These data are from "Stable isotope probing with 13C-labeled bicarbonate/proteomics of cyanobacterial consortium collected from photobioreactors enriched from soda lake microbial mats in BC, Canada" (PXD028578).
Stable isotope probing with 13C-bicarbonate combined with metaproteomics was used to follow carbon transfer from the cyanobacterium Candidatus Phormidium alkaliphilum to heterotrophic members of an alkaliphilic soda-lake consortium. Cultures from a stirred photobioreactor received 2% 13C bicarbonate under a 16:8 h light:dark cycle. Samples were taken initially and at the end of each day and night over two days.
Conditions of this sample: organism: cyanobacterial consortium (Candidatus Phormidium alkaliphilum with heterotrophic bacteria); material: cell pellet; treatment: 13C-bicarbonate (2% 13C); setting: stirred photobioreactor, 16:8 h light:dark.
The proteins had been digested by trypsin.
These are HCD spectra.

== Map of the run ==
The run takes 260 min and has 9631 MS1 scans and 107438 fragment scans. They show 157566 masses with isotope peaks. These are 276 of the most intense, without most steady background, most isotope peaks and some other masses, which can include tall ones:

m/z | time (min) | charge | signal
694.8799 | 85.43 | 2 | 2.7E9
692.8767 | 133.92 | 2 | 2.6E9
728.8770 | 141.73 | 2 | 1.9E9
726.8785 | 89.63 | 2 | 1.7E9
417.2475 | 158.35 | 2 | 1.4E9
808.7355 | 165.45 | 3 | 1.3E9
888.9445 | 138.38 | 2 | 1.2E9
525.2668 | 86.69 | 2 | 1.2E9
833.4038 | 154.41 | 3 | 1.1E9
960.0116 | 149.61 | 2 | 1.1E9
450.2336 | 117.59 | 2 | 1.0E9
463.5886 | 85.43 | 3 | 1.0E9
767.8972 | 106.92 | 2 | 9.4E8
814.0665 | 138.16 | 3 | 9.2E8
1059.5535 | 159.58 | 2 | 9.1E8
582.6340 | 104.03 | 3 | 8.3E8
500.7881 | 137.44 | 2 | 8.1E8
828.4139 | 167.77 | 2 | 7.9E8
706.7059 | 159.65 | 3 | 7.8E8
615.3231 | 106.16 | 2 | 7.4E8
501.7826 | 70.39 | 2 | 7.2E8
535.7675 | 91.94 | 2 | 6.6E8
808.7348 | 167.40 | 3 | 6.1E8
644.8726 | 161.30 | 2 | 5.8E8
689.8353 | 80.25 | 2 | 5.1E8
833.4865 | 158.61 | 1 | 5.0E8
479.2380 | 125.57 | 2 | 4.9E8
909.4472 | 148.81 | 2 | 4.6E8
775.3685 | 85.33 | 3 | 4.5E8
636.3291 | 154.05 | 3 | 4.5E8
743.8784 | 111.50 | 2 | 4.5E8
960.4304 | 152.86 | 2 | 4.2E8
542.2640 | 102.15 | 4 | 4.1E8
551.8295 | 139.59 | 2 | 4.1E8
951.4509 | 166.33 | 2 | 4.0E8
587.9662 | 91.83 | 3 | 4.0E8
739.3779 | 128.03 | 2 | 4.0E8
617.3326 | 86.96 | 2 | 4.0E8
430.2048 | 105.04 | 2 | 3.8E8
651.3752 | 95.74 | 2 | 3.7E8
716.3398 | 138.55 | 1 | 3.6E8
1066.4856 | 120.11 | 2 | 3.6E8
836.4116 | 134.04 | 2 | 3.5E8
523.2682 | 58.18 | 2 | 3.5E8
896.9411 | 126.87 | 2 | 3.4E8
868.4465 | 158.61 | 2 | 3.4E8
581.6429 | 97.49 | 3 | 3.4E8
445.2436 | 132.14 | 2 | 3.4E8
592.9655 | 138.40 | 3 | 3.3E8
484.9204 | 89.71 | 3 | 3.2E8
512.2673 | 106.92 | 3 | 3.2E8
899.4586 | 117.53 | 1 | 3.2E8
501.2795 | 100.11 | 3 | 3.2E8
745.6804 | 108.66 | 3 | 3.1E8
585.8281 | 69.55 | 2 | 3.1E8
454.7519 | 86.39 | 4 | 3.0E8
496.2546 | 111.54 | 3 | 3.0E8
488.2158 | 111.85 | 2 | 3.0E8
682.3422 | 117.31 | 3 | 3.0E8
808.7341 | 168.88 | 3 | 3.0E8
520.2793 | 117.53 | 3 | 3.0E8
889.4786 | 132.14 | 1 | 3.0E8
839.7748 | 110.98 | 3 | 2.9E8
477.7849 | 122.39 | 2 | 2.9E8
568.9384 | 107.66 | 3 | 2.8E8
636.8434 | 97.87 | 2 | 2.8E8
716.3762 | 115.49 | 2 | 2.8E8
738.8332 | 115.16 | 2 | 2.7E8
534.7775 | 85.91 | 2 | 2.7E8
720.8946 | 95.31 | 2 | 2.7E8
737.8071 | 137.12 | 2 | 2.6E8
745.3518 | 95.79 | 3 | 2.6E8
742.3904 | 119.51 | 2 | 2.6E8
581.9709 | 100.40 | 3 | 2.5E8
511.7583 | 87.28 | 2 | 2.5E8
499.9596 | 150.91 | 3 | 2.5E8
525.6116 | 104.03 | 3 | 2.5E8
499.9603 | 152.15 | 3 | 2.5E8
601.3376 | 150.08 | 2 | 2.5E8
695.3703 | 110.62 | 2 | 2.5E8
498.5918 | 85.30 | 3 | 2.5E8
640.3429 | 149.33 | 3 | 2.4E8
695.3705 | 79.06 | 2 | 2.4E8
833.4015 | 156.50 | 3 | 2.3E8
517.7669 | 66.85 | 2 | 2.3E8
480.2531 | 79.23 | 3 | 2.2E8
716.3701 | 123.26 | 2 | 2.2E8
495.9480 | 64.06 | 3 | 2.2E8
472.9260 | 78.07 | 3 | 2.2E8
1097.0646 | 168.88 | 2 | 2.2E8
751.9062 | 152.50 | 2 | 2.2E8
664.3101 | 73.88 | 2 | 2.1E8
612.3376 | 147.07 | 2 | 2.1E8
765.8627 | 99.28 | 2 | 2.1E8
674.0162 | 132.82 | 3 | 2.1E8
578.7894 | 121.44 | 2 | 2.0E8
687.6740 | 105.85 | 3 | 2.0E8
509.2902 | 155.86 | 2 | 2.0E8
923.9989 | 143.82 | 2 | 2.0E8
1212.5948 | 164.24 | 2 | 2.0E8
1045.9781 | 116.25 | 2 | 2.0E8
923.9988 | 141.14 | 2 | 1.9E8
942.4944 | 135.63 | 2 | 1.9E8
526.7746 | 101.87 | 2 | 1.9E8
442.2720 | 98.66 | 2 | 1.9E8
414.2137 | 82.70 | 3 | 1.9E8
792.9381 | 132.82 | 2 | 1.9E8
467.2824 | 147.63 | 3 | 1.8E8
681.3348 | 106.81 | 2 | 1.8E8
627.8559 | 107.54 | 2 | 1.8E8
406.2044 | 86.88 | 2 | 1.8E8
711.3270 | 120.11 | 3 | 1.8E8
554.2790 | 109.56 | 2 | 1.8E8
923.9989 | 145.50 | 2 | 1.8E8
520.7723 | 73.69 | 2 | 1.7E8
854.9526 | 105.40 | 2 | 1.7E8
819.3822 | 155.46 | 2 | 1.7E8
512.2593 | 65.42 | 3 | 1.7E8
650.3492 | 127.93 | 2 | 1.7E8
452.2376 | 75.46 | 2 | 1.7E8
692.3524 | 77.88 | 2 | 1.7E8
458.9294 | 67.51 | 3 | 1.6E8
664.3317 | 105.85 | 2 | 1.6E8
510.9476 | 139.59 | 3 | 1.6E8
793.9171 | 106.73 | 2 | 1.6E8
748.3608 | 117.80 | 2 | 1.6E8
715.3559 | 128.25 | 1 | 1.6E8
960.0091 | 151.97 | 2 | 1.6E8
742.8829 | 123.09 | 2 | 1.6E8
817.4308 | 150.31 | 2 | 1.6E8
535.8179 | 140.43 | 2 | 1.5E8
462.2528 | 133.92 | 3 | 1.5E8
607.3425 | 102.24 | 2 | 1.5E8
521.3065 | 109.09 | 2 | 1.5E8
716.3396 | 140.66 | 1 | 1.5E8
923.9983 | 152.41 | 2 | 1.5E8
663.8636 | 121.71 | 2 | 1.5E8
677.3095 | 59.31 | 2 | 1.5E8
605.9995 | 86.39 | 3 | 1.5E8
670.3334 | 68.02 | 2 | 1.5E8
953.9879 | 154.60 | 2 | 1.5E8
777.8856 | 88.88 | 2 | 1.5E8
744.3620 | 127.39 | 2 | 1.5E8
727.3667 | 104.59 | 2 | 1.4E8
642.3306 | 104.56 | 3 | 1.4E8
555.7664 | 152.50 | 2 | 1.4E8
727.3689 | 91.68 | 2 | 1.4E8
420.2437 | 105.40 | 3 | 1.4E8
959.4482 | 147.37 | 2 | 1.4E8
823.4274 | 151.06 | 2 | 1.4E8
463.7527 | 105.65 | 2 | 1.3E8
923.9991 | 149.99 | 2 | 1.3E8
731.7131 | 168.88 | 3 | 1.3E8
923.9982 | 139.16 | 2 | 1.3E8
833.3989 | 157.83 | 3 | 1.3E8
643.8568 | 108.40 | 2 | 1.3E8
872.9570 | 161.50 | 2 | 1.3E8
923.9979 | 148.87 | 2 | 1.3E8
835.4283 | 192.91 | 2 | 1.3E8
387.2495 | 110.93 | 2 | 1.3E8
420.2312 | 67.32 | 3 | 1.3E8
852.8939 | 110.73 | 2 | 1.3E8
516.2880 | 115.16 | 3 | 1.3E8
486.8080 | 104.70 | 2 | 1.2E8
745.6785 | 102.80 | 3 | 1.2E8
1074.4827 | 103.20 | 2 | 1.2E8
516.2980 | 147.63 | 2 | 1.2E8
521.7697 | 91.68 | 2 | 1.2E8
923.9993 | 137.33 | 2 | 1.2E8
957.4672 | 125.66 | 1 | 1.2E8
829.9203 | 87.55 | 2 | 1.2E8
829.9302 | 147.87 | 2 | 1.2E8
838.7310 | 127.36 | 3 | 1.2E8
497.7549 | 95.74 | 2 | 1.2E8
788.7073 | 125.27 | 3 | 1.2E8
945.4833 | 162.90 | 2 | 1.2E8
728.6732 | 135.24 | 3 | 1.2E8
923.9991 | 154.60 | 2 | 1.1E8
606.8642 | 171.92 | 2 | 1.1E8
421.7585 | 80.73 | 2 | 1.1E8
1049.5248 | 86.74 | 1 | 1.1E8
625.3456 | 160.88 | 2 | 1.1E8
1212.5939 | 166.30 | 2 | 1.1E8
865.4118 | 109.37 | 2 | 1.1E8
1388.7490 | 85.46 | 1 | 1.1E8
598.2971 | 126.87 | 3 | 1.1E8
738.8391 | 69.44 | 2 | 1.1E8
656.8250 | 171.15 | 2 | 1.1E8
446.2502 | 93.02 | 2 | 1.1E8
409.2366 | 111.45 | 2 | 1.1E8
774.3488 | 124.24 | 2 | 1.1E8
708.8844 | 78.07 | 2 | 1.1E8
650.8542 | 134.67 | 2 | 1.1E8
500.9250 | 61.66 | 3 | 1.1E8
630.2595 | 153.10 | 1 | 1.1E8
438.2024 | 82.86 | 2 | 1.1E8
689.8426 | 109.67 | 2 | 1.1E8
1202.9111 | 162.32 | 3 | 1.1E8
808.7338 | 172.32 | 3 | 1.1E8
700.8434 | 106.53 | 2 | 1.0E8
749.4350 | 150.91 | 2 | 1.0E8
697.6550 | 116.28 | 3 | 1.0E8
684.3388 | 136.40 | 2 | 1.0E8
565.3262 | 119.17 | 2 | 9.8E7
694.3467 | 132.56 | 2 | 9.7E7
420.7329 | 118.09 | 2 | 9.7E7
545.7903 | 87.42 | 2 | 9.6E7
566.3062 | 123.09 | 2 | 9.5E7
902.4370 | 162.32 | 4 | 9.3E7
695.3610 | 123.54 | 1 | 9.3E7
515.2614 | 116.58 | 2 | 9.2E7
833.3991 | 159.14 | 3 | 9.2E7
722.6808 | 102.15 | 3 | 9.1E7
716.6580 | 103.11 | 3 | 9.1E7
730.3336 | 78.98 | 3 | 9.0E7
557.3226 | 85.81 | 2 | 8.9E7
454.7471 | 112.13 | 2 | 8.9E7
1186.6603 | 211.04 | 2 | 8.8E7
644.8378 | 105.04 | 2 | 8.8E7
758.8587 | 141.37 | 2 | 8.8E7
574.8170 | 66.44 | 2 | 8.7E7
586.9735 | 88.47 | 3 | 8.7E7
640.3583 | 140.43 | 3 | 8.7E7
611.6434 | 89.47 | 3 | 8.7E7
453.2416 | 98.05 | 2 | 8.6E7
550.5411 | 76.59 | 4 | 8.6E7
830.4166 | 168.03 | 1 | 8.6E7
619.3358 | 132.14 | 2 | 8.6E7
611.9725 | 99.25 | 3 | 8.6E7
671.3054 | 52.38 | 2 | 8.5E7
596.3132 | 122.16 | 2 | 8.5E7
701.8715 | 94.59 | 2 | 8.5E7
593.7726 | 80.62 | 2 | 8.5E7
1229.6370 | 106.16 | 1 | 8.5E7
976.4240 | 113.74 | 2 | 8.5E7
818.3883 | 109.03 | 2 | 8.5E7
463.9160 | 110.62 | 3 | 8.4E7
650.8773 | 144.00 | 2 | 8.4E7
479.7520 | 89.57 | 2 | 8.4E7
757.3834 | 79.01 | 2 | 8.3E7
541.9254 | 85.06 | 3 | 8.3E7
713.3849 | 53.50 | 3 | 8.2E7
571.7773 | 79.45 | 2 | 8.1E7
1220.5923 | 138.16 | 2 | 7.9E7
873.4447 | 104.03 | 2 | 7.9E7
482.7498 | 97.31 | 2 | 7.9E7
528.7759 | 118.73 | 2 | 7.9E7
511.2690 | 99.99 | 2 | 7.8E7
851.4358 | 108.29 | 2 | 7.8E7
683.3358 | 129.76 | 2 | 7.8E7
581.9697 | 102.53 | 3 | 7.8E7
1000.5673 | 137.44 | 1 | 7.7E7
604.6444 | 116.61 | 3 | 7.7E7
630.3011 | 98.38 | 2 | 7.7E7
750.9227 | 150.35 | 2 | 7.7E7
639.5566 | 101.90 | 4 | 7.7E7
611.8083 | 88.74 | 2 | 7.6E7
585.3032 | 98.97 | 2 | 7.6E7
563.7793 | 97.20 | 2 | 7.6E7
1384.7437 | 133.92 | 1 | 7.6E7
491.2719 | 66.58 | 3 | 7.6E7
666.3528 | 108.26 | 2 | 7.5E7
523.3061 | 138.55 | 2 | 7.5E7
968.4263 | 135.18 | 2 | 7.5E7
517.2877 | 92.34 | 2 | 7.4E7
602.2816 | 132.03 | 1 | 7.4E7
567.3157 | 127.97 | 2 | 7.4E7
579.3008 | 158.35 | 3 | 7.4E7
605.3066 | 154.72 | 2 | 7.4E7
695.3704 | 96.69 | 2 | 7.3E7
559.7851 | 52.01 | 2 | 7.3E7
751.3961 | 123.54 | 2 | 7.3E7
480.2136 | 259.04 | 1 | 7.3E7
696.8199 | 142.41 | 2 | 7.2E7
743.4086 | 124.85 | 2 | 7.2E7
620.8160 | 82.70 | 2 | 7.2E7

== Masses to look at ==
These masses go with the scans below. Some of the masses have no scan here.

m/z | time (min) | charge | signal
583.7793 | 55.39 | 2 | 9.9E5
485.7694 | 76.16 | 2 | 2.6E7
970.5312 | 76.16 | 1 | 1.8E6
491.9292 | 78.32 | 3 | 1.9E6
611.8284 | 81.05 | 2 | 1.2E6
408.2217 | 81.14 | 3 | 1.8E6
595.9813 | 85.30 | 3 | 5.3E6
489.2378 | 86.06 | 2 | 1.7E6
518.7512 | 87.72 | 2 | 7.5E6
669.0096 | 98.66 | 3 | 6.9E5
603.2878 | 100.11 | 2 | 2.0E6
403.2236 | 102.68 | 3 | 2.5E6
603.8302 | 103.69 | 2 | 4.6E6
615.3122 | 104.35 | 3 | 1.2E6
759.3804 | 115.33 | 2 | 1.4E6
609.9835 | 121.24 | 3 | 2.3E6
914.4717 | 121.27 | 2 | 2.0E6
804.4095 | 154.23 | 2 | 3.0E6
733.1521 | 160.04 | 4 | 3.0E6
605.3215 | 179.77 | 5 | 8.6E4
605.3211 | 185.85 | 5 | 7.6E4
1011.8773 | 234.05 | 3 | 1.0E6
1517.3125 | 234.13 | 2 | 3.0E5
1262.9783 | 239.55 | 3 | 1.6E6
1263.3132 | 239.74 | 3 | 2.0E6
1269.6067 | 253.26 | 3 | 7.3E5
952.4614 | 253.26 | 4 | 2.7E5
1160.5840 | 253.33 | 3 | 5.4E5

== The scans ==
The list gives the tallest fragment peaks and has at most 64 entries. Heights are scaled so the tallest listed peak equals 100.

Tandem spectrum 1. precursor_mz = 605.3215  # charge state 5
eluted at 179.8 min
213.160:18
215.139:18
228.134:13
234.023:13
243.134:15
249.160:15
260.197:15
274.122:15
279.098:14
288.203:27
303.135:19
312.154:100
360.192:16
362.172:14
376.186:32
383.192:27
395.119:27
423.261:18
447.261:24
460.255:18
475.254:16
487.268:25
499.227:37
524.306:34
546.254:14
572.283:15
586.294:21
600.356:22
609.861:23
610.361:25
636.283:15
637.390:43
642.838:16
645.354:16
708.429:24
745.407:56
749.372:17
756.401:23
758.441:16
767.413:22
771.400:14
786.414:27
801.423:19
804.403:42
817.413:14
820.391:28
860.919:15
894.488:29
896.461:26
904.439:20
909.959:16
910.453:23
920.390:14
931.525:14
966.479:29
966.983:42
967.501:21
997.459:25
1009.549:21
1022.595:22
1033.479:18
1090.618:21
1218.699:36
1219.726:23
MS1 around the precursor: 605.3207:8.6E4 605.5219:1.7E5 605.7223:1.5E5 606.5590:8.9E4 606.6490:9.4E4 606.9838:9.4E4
Assignments: 260.20: y2 +LK | 423.26: y3 +Y | 524.31: y4 +T | 637.39: y5 +L | 708.43: y6 +A | 894.49: y8 +DA | 1090.62: y10 +PV | 487.27: b5 | 600.36: b6 +I | 786.41: b8 +EG | 909.96: b18(2+) | 966.48: b19(2+) +I | 228.13: int(AVG) | 312.15: int(PVD) | 383.19: int(PVDA) | 910.45: b18(2+) isotope | 966.98: b19(2+) isotope
Plausible peptides:
1. KMAVGIEGIEGSTHGHDVIPVDAALTYLK picked at isotope +1, probability 0.90

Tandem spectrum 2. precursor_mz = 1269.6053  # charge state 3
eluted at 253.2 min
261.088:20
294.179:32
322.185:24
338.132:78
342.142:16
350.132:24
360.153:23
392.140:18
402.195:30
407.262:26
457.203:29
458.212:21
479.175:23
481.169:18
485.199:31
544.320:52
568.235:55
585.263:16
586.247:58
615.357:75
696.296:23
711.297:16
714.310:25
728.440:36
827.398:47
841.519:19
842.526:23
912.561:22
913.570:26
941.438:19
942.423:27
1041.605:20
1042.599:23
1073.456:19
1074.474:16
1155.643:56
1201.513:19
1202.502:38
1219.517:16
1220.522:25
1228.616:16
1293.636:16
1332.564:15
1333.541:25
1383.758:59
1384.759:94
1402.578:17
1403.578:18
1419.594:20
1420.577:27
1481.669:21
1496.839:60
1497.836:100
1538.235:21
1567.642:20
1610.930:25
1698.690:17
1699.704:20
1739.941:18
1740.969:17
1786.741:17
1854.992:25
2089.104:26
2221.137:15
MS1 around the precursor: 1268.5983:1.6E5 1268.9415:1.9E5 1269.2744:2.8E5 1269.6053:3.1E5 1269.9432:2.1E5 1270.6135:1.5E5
Assignments: 294.18: y2 +FK | 407.26: y3 +I | 544.32: y4 +H | 615.36: y5 +A | 1293.64: y22(2+) | 1219.52: b10 | 338.13: b3-NH3 | 485.20: b4-NH3 | 585.26: b5-H2O | 586.25: b5-NH3 | 714.31: b6-NH3 | 827.40: b7-NH3 | 941.44: b8-H2O | 942.42: b8-NH3 | 1073.46: b9-NH3 | 1201.51: b10-H2O | 1202.50: b10-NH3 | 1332.56: b11-H2O | 1333.54: b11-NH3 | 1419.59: b12-H2O | 1420.58: b12-NH3 | 1567.64: b13-NH3 | 322.19: int(AHI) | 350.13: int(SFD) | 392.14: int(FDE) | 479.18: int(SFDE) | 1220.52: b10 isotope
Plausible peptides:
1. QPEFTQLDMEMSFM[Oxidation]SFDEIIDLNEALVAHIFK picked at isotope +2, probability 0.40
2. QPEFTQLDMEMSFM[Oxidation]SFDEIIDLN[Deamidated]EALVAHIFK picked at isotope +1, probability 0.20

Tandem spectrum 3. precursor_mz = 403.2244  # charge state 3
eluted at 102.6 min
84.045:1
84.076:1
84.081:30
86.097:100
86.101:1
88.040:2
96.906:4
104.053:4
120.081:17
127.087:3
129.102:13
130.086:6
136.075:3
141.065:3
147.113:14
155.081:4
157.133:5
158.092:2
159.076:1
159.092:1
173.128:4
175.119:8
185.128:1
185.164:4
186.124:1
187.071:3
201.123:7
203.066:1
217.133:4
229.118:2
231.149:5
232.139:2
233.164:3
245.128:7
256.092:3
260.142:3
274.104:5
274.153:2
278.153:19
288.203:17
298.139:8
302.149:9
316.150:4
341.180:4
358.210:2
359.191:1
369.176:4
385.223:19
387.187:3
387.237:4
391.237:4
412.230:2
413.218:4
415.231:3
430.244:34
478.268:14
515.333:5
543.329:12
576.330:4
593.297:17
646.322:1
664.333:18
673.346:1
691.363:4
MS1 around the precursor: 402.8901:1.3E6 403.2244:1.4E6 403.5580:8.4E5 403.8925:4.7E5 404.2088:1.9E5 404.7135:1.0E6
Assignments: 147.11: y1 +K | 278.15: y2 +M | 391.24: y3 +L | 478.27: y4 +S | 593.30: y5 +D | 664.33: y6 +A | 186.12: b2 +KG | 430.24: b4 +PF | 543.33: b5 +I | 129.10: y1-H2O | 130.09: y1-NH3 | 260.14: y2-H2O | 646.32: y6-H2O | 412.23: b4-H2O | 413.22: b4-NH3 | 515.33: a5 | 127.09: int(GP-CO) | 155.08: int(GP) | 157.13: int(IA-CO) | 159.08: int(AD-CO) | 173.13: int(SL-CO) | 185.13: int(IA) | 187.07: int(AD) | 201.12: int(SL) | 203.07: int(DS) | 217.13: int(PF-CO) | 245.13: int(PF) | 256.09: int(ADS-H2O) | 274.10: int(ADS) | 298.14: int(DSL-H2O) | 302.15: int(GPF) | 316.15: int(DSL) | 358.21: int(PFI) | 387.19: int(IADS) | 415.23: int(GPFI) | 84.08: K-NH3 immonium | 86.10: L/I immonium | 88.04: D immonium | 104.05: M immonium | 120.08: F immonium
Plausible peptides:
1. KGPFIADSLMK picked at isotope +1, probability 0.99

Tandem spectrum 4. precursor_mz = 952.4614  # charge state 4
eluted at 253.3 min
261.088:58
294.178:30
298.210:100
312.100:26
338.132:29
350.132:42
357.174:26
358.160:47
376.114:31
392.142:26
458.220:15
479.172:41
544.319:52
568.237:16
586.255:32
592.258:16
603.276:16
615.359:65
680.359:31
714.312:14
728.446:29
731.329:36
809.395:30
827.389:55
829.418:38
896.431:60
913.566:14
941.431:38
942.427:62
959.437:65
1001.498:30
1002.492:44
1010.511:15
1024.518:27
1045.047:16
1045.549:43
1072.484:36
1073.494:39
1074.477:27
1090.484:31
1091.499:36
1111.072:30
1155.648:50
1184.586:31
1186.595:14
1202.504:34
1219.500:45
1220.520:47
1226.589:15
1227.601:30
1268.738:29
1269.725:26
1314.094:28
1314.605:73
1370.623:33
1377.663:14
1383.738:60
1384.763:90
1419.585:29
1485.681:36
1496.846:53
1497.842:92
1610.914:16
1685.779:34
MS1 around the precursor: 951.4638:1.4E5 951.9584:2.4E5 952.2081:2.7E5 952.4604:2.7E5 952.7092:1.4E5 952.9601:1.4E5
Assignments: 294.18: y2 +FK | 544.32: y4 +HI | 615.36: y5 +A | 1184.59: y20(2+) | 603.28: b5 | 731.33: b6 +Q | 959.44: b8 +LD | 1090.48: b9 +M | 338.13: b3-NH3 | 827.39: b7-NH3 | 941.43: b8-H2O | 1419.59: b12-H2O | 350.13: int(SFD) | 357.17: int(QLD) | 358.16: int(DEI) | 376.11: int(DME) | 392.14: int(FDE) | 458.22: int(TQLD) | 479.17: int(SFDE) | 942.43: b8-H2O isotope
Plausible peptides:
1. QPEFTQLDMEMSFM[Oxidation]SFDEIIDLNEALVAHIFK picked at isotope +2, probability 0.85

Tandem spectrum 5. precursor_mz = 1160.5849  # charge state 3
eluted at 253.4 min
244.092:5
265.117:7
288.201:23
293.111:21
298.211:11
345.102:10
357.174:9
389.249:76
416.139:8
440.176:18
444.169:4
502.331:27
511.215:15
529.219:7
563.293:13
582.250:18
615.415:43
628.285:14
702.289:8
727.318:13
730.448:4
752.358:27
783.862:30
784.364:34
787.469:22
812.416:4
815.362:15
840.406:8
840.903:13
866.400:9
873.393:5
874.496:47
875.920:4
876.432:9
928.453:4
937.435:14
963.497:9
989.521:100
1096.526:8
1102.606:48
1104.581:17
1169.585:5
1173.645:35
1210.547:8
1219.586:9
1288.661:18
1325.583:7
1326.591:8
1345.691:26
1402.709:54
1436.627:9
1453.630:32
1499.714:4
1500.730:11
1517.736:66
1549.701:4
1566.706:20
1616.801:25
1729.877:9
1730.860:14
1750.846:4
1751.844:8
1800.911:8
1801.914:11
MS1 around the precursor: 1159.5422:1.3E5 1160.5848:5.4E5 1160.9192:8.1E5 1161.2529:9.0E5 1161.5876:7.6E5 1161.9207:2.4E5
Assignments: 288.20: y2 +IR | 389.25: y3 +T | 502.33: y4 +L | 615.42: y5 +L | 730.45: y6 +D | 787.47: y7 +G | 874.50: y8 +S | 989.52: y9 +D | 1616.80: y16 | 1729.88: y17 +L | 1800.91: y18 +A | 293.11: b2 +YE | 440.18: b3 +F | 511.22: b4 +A | 582.25: b5 +A | 752.36: b7 +GL | 866.40: b8 +N | 937.44: b9 +A | 1210.55: b11 +C[Carbamidomethyl]L | 1325.58: b12 +D | 1453.63: b13 +Q | 1566.71: b14 +I | 1750.85: b16 +IA | 1549.70: b14-NH3 | 265.12: a2 | 244.09: int(DQ) | 298.21: int(IIA) | 345.10: int(DGGD) | 357.17: int(LDQ) | 1326.59: b12 isotope | 1751.84: b16 isotope | 1801.91: y18 isotope
Plausible peptides:
1. YEFAAGLNAC[Carbamidomethyl]LDQIIALIDGGDAVDSGDLLTIR, probability 0.99

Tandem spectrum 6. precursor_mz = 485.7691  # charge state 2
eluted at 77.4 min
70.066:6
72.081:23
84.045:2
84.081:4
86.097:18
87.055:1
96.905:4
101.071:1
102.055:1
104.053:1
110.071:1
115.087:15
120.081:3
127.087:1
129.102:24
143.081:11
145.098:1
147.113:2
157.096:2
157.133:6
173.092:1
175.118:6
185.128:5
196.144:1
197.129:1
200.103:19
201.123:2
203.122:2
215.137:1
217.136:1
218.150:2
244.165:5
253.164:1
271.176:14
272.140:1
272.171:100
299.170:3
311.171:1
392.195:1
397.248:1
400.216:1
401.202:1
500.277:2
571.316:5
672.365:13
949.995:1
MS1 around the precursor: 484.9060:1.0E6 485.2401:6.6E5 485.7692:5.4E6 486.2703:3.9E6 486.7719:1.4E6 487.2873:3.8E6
Assignments: 175.12: y1 +R | 272.17: y2 +P | 500.28: y4 +LD | 571.32: y5 +A | 672.37: y6 +T | 143.08: b2 +AA | 200.10: b3 +G | 299.17: b4 +V | 400.22: b5 +T | 115.09: a2 | 271.18: a4 | 129.10: int(GV-CO) | 145.10: int(TA-CO) | 157.10: int(GV) | 157.13: int(AL-CO) | 173.09: int(TA) | 185.13: int(AL) | 201.12: int(VT) | 401.20: int(TALD) | 70.07: P immonium | 72.08: V immonium | 86.10: L/I immonium
Plausible peptides:
1. AAGVTALDPR, probability 0.99

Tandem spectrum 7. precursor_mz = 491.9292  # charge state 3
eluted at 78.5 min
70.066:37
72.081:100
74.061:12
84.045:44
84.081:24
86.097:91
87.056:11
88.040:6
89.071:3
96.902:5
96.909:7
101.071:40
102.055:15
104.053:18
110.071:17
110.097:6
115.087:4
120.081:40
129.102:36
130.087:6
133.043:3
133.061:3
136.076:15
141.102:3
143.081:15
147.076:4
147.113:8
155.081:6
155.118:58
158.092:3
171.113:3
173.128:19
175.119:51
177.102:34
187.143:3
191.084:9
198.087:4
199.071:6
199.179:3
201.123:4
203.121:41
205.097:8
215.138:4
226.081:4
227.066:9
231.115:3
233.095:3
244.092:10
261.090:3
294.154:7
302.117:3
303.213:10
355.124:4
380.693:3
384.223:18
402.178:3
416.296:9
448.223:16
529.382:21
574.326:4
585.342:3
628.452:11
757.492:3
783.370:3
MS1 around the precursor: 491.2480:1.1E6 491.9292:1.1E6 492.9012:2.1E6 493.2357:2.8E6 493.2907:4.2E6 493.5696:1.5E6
Assignments: 175.12: y1 +R | 303.21: y2 +K | 416.30: y3 +L | 529.38: y4 +L | 628.45: y5 +V | 757.49: y6 +E | 231.12: b2 +VM | 158.09: y1-NH3 | 203.12: a2 | 72.08: V immonium | 84.05: E-H2O immonium | 84.08: K-NH3 immonium | 86.10: L/I immonium | 87.06: N immonium | 88.04: D immonium | 101.07: Q immonium | 102.06: E immonium | 104.05: M immonium
Plausible peptides:
1. VMEDQNEVLLKR, probability 0.90

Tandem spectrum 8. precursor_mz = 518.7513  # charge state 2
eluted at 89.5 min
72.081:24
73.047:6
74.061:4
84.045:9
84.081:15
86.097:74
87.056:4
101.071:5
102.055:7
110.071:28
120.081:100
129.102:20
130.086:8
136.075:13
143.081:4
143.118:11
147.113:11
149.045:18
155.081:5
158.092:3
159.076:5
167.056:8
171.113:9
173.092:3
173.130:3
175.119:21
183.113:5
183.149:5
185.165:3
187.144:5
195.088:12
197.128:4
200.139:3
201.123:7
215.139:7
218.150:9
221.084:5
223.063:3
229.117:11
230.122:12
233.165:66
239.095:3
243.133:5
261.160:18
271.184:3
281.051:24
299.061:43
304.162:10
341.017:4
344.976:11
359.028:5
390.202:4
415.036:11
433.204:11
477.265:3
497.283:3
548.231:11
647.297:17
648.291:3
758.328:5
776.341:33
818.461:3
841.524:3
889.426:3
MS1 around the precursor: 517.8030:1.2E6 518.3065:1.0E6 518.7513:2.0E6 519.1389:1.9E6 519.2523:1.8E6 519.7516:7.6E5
Assignments: 175.12: y1 +R | 304.16: y2 +E | 433.20: y3 +E | 548.23: y4 +D | 647.30: y5 +V | 776.34: y6 +E | 889.43: y7 +L | 261.16: b2 +FL | 390.20: b3 +E | 158.09: y1-NH3 | 758.33: y6-H2O | 233.17: a2 | 201.12: int(EV-CO) | 215.14: int(LE-CO) | 229.12: int(EV) | 243.13: int(LE) | 72.08: V immonium | 84.05: E-H2O immonium | 86.10: L/I immonium | 102.06: E immonium | 120.08: F immonium
Plausible peptides:
1. FLEVDEER, probability 0.99

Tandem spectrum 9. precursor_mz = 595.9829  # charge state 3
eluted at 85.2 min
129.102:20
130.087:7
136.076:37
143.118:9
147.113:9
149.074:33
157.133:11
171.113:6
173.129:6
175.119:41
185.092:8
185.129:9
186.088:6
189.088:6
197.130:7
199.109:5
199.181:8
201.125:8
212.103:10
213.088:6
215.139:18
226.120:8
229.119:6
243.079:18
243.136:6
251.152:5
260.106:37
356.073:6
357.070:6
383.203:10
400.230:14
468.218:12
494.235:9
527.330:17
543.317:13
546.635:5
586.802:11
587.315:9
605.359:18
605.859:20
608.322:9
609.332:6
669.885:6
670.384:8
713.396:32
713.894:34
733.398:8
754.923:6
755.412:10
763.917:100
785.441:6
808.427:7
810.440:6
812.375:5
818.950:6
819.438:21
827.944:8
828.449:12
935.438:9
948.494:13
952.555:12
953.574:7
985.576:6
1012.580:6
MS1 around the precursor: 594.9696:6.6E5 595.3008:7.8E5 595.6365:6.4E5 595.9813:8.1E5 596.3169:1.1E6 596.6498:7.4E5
Assignments: 175.12: y1 +R | 400.23: y3 +PQ | 952.56: y8 | 605.36: y10(2+) +TR | 669.89: y11(2+) +E | 713.40: y12(2+) +S | 763.92: y13(2+) +T | 827.94: y14(2+) +Q | 260.11: b2 +MQ | 383.20: y3-NH3 | 755.41: y13-NH3(2+) | 818.95: y14-H2O(2+) | 819.44: y14-NH3(2+) | 243.08: b2-NH3 | 189.09: int(TS) | 197.13: int(LT-H2O) | 215.14: int(LT) | 226.12: int(PQ) | 605.86: y10(2+) isotope | 670.38: y11(2+) isotope | 713.89: y12(2+) isotope | 828.45: y14(2+) isotope
Plausible peptides:
1. MQTSETRPQLTLPQR, probability 0.99

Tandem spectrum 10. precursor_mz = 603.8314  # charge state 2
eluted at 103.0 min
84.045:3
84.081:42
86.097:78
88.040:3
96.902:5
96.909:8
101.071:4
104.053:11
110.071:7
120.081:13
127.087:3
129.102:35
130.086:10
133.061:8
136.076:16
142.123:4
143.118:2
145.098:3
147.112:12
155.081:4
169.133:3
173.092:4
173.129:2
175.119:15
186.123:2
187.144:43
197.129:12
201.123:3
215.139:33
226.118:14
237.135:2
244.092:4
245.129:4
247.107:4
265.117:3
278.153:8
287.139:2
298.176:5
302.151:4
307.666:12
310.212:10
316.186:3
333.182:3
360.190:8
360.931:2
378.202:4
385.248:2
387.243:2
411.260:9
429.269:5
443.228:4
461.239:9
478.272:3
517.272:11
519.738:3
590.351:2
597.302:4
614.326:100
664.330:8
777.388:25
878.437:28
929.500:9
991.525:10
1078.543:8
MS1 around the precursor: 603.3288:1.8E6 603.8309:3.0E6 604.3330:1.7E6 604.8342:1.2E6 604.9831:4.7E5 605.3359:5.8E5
Assignments: 175.12: y1 +R | 517.27: y5 | 614.33: y6 +P | 307.67: y6(2+) | 777.39: y7 +Y | 878.44: y8 +T | 991.53: y9 +I | 215.14: b2 +LT | 429.27: b4 +IT | 597.30: y6-NH3 | 197.13: b2-H2O | 310.21: b3-H2O | 411.26: b4-H2O | 187.14: a2 | 247.11: int(TY-H2O) | 265.12: int(TY) | 298.18: int(TIT-H2O) | 316.19: int(TIT) | 360.19: int(ITY-H2O) | 378.20: int(ITY) | 86.10: L/I immonium | 136.08: Y immonium
Plausible peptides:
1. LTITYPPSTGR picked at isotope +1, probability 0.90
2. KGPFIADSLMK, probability 0.05

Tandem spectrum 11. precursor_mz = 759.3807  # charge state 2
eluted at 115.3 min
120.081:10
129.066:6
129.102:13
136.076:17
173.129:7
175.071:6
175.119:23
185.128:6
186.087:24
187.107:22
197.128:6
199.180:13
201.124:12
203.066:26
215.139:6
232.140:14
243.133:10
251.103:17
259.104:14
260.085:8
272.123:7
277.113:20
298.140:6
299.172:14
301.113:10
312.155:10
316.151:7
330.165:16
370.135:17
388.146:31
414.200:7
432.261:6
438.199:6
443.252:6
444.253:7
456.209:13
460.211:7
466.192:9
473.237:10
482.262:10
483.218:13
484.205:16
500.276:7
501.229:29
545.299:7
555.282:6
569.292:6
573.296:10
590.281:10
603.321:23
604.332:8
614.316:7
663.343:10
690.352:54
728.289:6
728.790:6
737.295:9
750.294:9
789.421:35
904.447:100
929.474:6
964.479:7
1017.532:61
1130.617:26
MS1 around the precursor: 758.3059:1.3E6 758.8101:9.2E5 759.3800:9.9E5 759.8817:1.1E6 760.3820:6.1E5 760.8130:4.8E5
Assignments: 175.12: y1 +R | 232.14: y2 +G | 432.26: y4 +SI | 603.32: y6 +GN | 690.35: y7 +S | 789.42: y8 +V | 904.45: y9 +D | 1017.53: y10 +I | 1130.62: y11 +L | 203.07: b2 +SD | 260.09: b3 +G | 388.15: b4 +Q | 501.23: b5 +L | 614.32: b6 +I | 370.14: b4-H2O | 483.22: b5-H2O | 484.21: b5-NH3 | 175.07: a2 | 473.24: a5 | 173.13: int(SI-CO) | 186.09: int(GQ) | 187.11: int(VS) | 201.12: int(SI) | 259.10: int(SGN) | 299.17: int(GQL) | 301.11: int(DGQ) | 414.20: int(DGQL)
Plausible peptides:
1. SDGQLIDVSGNSIGR, probability 0.99

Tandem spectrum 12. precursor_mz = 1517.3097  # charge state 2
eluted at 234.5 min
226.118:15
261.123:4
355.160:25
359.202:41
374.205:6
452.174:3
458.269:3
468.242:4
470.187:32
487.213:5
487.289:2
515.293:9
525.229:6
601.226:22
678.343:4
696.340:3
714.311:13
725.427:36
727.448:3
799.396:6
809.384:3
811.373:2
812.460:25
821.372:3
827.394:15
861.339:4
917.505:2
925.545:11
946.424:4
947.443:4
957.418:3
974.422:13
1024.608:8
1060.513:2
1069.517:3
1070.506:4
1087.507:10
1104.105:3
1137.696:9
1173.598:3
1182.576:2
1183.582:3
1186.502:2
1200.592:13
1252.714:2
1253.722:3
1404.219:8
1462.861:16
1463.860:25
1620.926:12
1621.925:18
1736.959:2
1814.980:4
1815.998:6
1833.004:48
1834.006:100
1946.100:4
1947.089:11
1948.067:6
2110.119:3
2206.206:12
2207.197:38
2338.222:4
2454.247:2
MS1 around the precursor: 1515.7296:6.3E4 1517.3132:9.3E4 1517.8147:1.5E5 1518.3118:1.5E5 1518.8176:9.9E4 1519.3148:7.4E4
Assignments: 359.20: y3 +PSR | 458.27: y4 +V | 515.29: y5 +G | 725.43: y7 +PL | 812.46: y8 +S | 925.55: y9 +L | 1024.61: y10 +V | 1137.70: y11 +I | 1252.71: y12 +D | 1462.86: y14 +PL | 1620.93: y16 +GT | 1833.00: y18 +PD | 1946.10: y19 +L | 2206.21: y21 +PY | 827.39: b7 | 1087.51: b9 +PY | 1200.59: b10 +L | 1814.98: y18-H2O | 678.34: b6-H2O | 809.38: b7-H2O | 1182.58: b10-H2O | 799.40: a7 | 226.12: int(PQ) | 261.12: int(PY) | 355.16: int(PQE) | 374.21: int(PYL) | 468.24: int(LPQE) | 470.19: int(PQED) | 601.23: int(PQEDM) | 1183.58: b10-H2O isotope | 1253.72: y12 isotope | 1463.86: y14 isotope | 1621.93: y16 isotope | 1816.00: y18-H2O isotope | 1834.01: y18 isotope | 1947.09: y19 isotope | 2207.20: y21 isotope
Plausible peptides:
1. ILPQEDMPYLPDGTPLDIVLSPLGVPSR picked at isotope +1, probability 0.99

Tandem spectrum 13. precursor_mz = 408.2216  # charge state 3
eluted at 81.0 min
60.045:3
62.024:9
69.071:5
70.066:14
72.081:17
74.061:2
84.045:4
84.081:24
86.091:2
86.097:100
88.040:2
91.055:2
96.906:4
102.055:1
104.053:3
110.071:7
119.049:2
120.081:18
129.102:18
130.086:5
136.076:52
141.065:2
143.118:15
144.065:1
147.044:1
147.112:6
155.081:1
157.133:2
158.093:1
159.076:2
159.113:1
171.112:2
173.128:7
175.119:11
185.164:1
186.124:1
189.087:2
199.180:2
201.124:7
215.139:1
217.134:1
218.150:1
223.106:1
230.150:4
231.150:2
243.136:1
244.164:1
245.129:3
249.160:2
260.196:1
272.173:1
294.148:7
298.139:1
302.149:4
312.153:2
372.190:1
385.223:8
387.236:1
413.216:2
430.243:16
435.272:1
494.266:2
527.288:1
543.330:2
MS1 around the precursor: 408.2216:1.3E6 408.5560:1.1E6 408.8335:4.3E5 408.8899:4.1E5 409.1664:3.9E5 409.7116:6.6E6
Assignments: 147.11: y1 +K | 74.06: y1(2+) | 294.15: y2 +M[Oxidation] | 494.27: y4 +SL | 186.12: b2 +KG | 430.24: b4 +PF | 543.33: b5 +I | 272.17: b5(2+) | 129.10: y1-H2O | 130.09: y1-NH3 | 230.15: y2-CH4SO | 413.22: b4-NH3 | 155.08: int(GP) | 173.13: int(SL-CO) | 201.12: int(SL) | 217.13: int(PF-CO) | 245.13: int(PF) | 302.15: int(GPF) | 60.05: S immonium | 70.07: P immonium | 84.08: K-NH3 immonium | 86.10: L/I immonium | 88.04: D immonium | 104.05: M immonium | 120.08: F immonium
Plausible peptides:
1. KGPFIADSLM[Oxidation]K, probability 0.98

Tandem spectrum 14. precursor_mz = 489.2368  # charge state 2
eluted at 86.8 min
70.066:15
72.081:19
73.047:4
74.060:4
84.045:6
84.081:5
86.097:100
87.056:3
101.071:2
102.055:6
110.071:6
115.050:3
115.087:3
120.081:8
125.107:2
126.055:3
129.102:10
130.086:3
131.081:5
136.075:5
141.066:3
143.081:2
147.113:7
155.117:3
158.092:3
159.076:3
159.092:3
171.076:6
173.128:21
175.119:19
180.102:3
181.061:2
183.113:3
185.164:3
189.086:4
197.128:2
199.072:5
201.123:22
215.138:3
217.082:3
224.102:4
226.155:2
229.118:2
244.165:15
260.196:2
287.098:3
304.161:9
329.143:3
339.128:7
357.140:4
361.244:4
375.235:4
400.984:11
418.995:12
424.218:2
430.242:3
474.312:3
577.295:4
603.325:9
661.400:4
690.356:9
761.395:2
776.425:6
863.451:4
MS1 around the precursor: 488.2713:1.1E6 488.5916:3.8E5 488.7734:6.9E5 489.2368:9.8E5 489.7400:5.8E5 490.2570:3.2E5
Assignments: 175.12: y1 +R | 304.16: y2 +E | 603.33: y4 +LW | 690.36: y5 +S | 761.40: y6 +A | 217.08: b2 +ES | 158.09: y1-NH3 | 199.07: b2-H2O | 357.14: b4-H2O | 102.06: a1 | 189.09: a2 | 84.05: E-H2O immonium | 86.10: L/I immonium | 159.09: W immonium
Plausible peptides:
1. ESASLWER, probability 0.99

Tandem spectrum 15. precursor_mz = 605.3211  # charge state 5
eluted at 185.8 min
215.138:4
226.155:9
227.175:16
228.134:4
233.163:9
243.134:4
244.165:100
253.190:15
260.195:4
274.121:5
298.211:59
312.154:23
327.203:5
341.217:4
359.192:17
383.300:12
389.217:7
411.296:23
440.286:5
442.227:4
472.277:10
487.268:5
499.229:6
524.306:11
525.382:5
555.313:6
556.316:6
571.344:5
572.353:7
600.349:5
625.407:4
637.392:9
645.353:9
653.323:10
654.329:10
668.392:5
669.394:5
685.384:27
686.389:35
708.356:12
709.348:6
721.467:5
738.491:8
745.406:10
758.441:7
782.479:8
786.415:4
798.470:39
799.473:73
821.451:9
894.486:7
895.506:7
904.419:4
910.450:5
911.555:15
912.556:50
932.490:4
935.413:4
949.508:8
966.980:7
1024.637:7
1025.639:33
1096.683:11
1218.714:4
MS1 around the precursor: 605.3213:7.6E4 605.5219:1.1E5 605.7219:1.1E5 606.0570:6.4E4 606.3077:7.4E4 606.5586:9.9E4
Assignments: 260.20: y2 +LK | 524.31: y4 +TY | 637.39: y5 +L | 894.49: y8 +DAA | 708.36: y20(3+) | 487.27: b5 | 600.35: b6 +I | 786.42: b8 +EG | 572.35: a6
Plausible peptides:
1. KMAVGIEGIEGSTHGHDVIPVDAALTYLK picked at isotope +1, probability 0.70

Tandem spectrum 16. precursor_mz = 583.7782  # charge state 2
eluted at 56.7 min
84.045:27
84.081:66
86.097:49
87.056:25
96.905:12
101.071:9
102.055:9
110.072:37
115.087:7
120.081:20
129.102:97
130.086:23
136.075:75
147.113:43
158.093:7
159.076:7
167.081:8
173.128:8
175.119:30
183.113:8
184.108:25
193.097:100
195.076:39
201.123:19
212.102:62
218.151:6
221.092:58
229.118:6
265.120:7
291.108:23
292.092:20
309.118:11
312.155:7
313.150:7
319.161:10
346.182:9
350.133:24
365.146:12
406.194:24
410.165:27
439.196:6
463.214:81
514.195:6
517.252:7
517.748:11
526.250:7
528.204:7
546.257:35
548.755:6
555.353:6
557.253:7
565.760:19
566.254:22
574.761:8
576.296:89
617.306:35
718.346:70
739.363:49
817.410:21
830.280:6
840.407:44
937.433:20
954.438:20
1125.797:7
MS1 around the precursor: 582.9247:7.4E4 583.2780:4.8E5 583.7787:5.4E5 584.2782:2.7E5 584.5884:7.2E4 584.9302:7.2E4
Assignments: 175.12: y1 +R | 346.18: y3 +NG | 546.26: y5 +AE | 718.35: y7 +TA | 817.41: y8 +V | 221.09: b2 +GY | 350.13: b3 +E | 158.09: y1-NH3 | 265.12: y5-NH3(2+) | 193.10: a2 | 84.05: E-H2O immonium | 87.06: N immonium | 102.06: E immonium | 136.08: Y immonium
Plausible peptides:
1. GYEVTAAENGR, probability 0.95
Likely co-fragmented peptide: NPNTYLGSGDK (2+), giving 147.11: y1 | 212.10: b2 | 319.16: y3 | 406.19: y4 | 463.21: y5 | 576.30: y6 | 739.36: y7 | 840.41: y8

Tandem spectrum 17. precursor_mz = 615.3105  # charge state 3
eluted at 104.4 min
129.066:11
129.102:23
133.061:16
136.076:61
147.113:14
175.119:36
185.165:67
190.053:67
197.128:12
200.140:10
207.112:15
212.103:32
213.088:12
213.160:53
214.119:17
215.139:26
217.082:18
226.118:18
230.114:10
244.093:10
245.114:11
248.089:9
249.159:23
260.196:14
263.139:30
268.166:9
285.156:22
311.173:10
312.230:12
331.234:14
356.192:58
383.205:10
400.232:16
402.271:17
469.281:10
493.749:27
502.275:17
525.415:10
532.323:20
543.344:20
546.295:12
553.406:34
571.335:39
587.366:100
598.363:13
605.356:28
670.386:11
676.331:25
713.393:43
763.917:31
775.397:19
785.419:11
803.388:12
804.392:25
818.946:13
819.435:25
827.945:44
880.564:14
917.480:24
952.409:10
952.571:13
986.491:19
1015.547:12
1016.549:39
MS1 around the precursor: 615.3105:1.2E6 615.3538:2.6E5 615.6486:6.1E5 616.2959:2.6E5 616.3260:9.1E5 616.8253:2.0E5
Relative to scan 9, this peptide measures about 57.98 Da heavier. The peaks in common include that scan's y1, y3, y10(2+), y12(2+), y13(2+) and y14(2+).
Assignments: 175.12: y1 +R | 400.23: y3 +PQ | 605.36: y10(2+) | 713.39: y12(2+) +SE | 763.92: y13(2+) +T | 827.95: y14(2+) +Q | 190.05: b1 +[Acetyl]-M[Oxidation] | 383.21: y3-NH3 | 818.95: y14-H2O(2+) | 819.44: y14-NH3(2+)
Plausible peptides:
1. [Acetyl]-M[Oxidation]QTSETRPQLTLPQR, probability 0.90

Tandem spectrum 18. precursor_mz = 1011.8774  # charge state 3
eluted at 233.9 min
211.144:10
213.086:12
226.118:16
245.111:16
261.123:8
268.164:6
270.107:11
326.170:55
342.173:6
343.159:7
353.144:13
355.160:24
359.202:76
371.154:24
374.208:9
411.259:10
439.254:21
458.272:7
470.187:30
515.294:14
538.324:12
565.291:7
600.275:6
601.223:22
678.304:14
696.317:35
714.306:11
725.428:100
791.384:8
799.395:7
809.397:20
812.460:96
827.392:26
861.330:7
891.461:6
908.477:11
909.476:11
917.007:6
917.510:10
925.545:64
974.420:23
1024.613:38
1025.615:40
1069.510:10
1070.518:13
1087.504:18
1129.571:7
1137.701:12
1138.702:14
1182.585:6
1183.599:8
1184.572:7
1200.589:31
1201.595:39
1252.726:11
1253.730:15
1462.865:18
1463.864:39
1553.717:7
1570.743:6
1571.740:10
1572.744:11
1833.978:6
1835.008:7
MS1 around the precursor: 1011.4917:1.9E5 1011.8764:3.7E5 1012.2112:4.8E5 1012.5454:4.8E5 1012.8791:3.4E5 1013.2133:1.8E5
Assignments: 359.20: y3 +PSR | 458.27: y4 +V | 515.29: y5 +G | 725.43: y7 +PL | 812.46: y8 +S | 925.55: y9 +L | 1024.61: y10 +V | 1137.70: y11 +I | 1252.73: y12 +D | 1462.87: y14 +PL | 917.01: y18(2+) | 827.39: b7 | 1087.50: b9 +PY | 1200.59: b10 +L | 1570.74: b14 | 342.17: y3-NH3 | 1069.51: b9-H2O | 1182.59: b10-H2O | 1553.72: b14-NH3 | 799.40: a7 | 211.14: int(LP) | 213.09: int(PD) | 226.12: int(PQ) | 261.12: int(PY) | 268.16: int(PLG) | 270.11: int(PDG) | 326.17: int(LPD) | 355.16: int(PQE) | 371.15: int(PDGT) | 374.21: int(PYL) | 411.26: int(LSPL) | 439.25: int(PLDI) | 470.19: int(PQED) | 538.32: int(PLDIV) | 917.51: y18(2+) isotope | 1025.62: y10 isotope | 1070.52: b9-H2O isotope | 1138.70: y11 isotope | 1201.60: b10 isotope | 1253.73: y12 isotope | 1463.86: y14 isotope | 1571.74: b14 isotope | 1572.74: b14 2nd isotope
Plausible peptides:
1. ILPQEDMPYLPDGTPLDIVLSPLGVPSR picked at isotope +1, probability 0.90

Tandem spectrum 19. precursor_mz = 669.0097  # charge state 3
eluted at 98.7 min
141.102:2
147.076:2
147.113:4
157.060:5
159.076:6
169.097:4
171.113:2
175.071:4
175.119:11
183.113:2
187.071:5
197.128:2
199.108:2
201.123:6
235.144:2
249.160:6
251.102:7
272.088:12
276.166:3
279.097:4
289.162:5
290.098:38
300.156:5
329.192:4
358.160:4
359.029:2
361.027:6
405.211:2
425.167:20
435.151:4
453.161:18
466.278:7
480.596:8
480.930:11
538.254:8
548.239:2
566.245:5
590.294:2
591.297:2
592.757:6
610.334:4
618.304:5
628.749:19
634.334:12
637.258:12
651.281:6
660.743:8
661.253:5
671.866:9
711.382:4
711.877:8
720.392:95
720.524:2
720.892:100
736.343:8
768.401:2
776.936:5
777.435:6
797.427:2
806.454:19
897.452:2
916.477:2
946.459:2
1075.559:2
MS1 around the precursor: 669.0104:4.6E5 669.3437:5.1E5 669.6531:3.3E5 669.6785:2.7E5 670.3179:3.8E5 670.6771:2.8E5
Assignments: 175.12: y1 +R | 466.28: y4 +PPP | 610.33: y6 +GS | 806.45: y8 +PV | 671.87: y13(2+) | 720.39: y14(2+) +P | 776.94: y15(2+) +I | 175.07: b2 +SS | 290.10: b3 +D | 453.16: b4 +Y | 566.25: b5 +I | 711.38: y14-H2O(2+) | 711.88: y14-NH3(2+) | 157.06: b2-H2O | 272.09: b3-H2O | 435.15: b4-H2O | 548.24: b5-H2O | 147.08: a2 | 425.17: a4 | 538.25: a5 | 141.10: int(PA-CO) | 169.10: int(PA) | 197.13: int(PV) | 251.10: int(DY-CO) | 279.10: int(DY) | 634.33: int(PPAPRD) | 720.89: y14(2+) isotope | 777.44: y15(2+) isotope
Plausible peptides:
1. SSDYIPPAPRDPVGSPPPR, probability 0.99

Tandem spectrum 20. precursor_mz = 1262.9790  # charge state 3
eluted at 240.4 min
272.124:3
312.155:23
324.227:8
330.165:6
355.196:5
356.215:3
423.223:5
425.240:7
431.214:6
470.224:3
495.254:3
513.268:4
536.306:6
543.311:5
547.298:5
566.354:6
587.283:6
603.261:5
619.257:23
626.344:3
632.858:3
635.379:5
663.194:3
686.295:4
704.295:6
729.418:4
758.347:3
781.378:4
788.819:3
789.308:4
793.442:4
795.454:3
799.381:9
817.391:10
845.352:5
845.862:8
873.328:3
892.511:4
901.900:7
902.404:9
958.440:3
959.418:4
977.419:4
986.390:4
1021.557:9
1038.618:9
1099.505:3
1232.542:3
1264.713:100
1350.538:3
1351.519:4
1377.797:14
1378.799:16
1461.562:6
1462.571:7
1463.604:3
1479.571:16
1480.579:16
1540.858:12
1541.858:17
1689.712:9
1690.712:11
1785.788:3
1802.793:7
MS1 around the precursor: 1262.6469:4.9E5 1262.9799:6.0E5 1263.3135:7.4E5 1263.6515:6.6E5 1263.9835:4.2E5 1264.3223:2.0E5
Assignments: 543.31: y5 | 729.42: y7 +SV | 1038.62: y10 +PVI | 1264.71: y12 +PE | 632.86: y12(2+) | 1377.80: y13 +I | 1540.86: y14 +Y | 330.17: b3 +DTL | 431.21: b4 +T | 603.26: b6 +GD | 817.39: b8 +TI | 977.42: b9 +C[Carbamidomethyl] | 1350.54: b12 +DEE | 1479.57: b13 +E | 1689.71: b15 +PI | 1802.79: b16 +I | 355.20: y3-H2O | 312.16: b3-H2O | 470.22: b5-H2O | 686.30: b7-H2O | 799.38: b8-H2O | 959.42: b9-H2O | 1461.56: b13-H2O | 324.23: int(PII) | 356.22: int(ILE) | 423.22: int(PEPV) | 536.31: int(PEPVI) | 566.35: int(PIILE) | 1378.80: y13 isotope | 1462.57: b13-H2O isotope | 1480.58: b13 isotope | 1541.86: y14 isotope | 1690.71: b15 isotope
Plausible peptides:
1. DTLTGDTIC[Carbamidomethyl]DEEEPIILESLYIPEPVISVAVEPK picked at isotope +2, probability 0.90

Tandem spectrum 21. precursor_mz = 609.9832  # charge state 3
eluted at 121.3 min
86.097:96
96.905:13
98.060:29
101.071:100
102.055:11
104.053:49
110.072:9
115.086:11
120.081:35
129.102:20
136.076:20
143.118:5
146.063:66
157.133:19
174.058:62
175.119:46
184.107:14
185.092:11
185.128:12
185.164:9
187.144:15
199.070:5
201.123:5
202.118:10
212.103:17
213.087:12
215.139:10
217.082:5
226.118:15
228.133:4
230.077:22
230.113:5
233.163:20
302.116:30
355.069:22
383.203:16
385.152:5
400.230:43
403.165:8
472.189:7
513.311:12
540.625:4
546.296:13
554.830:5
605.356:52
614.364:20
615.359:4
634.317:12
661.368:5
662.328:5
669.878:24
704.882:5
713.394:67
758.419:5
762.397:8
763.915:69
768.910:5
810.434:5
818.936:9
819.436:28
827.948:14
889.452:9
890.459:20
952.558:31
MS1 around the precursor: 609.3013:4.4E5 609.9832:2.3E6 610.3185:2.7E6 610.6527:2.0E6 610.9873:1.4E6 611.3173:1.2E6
Compared with scan 17, this peptide measures about 15.98 Da lighter. Recurring here: that scan's y1, y3, y10(2+), y12(2+), y13(2+) and y14(2+).
Assignments: 175.12: y1 +R | 400.23: y3 +PQ | 513.31: y4 +L | 614.36: y5 +T | 952.56: y8 +PQL | 554.83: y9(2+) +R | 605.36: y10(2+) +T | 669.88: y11(2+) +E | 713.39: y12(2+) +S | 763.92: y13(2+) +T | 827.95: y14(2+) +Q | 174.06: b1 +[Acetyl]-M | 302.12: b2 +Q | 403.17: b3 +T | 383.20: y3-NH3 | 661.37: y11-NH3(2+) | 704.88: y12-NH3(2+) | 818.94: y14-H2O(2+) | 819.44: y14-NH3(2+) | 385.15: b3-H2O | 472.19: b4-H2O | 146.06: a1 | 187.14: int(LT-CO) | 199.07: int(SE-H2O) | 202.12: int(QT-CO) | 212.10: int(QT-H2O) | 215.14: int(LT) | 217.08: int(SE) | 226.12: int(PQ) | 230.11: int(QT) | 86.10: L/I immonium | 101.07: Q immonium | 102.06: E immonium | 104.05: M immonium
Plausible peptides:
1. [Acetyl]-MQTSETRPQLTLPQR, probability 0.99

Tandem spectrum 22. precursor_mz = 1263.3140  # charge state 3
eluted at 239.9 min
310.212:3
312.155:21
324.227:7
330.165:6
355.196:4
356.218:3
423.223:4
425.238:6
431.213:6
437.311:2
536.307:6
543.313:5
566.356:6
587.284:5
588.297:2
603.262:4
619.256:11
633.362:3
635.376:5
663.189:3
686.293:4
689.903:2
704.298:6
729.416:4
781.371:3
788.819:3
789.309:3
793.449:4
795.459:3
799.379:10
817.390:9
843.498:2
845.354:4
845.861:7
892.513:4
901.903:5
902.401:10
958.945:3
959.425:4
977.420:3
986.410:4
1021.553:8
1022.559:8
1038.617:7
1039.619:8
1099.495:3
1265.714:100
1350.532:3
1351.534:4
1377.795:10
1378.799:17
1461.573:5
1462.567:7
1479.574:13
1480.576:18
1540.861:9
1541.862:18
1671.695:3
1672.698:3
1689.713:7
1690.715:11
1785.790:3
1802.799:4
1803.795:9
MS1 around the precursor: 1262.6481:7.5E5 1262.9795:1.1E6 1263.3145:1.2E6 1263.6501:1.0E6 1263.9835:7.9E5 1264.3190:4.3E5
Assignments: 543.31: y5 | 729.42: y7 +SV | 1038.62: y10 +PVI | 1377.80: y13 +IPE | 1540.86: y14 +Y | 330.17: b3 +DTL | 431.21: b4 +T | 603.26: b6 +GD | 817.39: b8 +TI | 977.42: b9 +C[Carbamidomethyl] | 1350.53: b12 +DEE | 1479.57: b13 +E | 1689.71: b15 +PI | 1802.80: b16 +I | 355.20: y3-H2O | 312.16: b3-H2O | 686.29: b7-H2O | 799.38: b8-H2O | 1461.57: b13-H2O | 1671.70: b15-H2O | 310.21: int(PVI) | 324.23: int(PII) | 356.22: int(ILE) | 423.22: int(PEPV) | 437.31: int(PIIL) | 536.31: int(PEPVI) | 566.36: int(PIILE) | 1039.62: y10 isotope | 1351.53: b12 isotope | 1378.80: y13 isotope | 1462.57: b13-H2O isotope | 1480.58: b13 isotope | 1541.86: y14 isotope | 1672.70: b15-H2O isotope | 1690.72: b15 isotope | 1803.80: b16 isotope
Plausible peptides:
1. DTLTGDTIC[Carbamidomethyl]DEEEPIILESLYIPEPVISVAVEPK picked at isotope +3, probability 0.90

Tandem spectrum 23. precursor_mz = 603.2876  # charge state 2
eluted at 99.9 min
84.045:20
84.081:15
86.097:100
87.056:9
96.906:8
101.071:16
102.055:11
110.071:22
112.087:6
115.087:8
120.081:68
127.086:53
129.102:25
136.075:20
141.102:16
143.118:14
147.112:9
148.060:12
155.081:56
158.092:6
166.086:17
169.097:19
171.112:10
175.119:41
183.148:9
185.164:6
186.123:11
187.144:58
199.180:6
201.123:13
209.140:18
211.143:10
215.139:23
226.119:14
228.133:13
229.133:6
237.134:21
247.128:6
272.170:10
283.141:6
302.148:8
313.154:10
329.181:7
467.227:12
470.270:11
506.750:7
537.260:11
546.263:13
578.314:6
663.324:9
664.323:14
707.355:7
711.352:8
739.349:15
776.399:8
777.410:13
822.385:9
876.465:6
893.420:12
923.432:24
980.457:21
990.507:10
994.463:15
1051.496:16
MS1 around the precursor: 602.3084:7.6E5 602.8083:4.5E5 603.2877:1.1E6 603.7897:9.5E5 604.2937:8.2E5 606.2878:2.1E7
Assignments: 166.09: y1 +F | 313.15: y2 +F | 467.23: y4 +PG | 923.43: y8 | 980.46: y9 +G | 1051.50: y10 +A | 155.08: b2 +GP | 226.12: b3 +A | 283.14: b4 +G | 739.35: b8 | 893.42: b10 +PG | 127.09: a2 | 711.35: a8 | 302.15: int(PGF) | 84.05: Q-NH3 immonium | 101.07: Q immonium | 112.09: R-NH3 immonium | 120.08: F immonium
Plausible peptides:
1. GPAGGDRQPGFF, probability 0.99

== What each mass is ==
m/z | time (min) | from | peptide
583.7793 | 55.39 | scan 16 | GYEVTAAENGR
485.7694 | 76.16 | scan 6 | AAGVTALDPR
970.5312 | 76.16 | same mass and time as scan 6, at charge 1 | AAGVTALDPR
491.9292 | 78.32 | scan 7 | VMEDQNEVLLKR
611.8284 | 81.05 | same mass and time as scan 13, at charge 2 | KGPFIADSLM[Oxidation]K
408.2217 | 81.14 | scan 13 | KGPFIADSLM[Oxidation]K
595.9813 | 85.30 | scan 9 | MQTSETRPQLTLPQR
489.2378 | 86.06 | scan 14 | ESASLWER
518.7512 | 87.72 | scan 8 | FLEVDEER
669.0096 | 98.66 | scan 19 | SSDYIPPAPRDPVGSPPPR
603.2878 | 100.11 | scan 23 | GPAGGDRQPGFF
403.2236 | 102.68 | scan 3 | KGPFIADSLMK picked at isotope +1
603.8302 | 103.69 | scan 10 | LTITYPPSTGR picked at isotope +1
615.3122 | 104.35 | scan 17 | [Acetyl]-M[Oxidation]QTSETRPQLTLPQR
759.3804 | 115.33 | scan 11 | SDGQLIDVSGNSIGR
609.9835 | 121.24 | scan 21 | [Acetyl]-MQTSETRPQLTLPQR
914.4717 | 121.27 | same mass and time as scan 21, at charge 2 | [Acetyl]-MQTSETRPQLTLPQR
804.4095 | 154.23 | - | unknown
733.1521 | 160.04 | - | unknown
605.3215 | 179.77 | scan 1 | KMAVGIEGIEGSTHGHDVIPVDAALTYLK picked at isotope +1
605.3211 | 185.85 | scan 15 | KMAVGIEGIEGSTHGHDVIPVDAALTYLK picked at isotope +1 (uncertain)
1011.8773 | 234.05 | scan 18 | ILPQEDMPYLPDGTPLDIVLSPLGVPSR picked at isotope +1
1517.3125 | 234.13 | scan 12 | ILPQEDMPYLPDGTPLDIVLSPLGVPSR picked at isotope +1
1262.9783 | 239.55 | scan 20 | DTLTGDTIC[Carbamidomethyl]DEEEPIILESLYIPEPVISVAVEPK picked at isotope +2
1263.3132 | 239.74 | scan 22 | DTLTGDTIC[Carbamidomethyl]DEEEPIILESLYIPEPVISVAVEPK picked at isotope +3
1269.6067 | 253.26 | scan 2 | QPEFTQLDMEMSFM[Oxidation]SFDEIIDLNEALVAHIFK picked at isotope +2 (only a guess)
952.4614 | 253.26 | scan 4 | QPEFTQLDMEMSFM[Oxidation]SFDEIIDLNEALVAHIFK picked at isotope +2
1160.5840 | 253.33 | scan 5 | YEFAAGLNAC[Carbamidomethyl]LDQIIALIDGGDAVDSGDLLTIR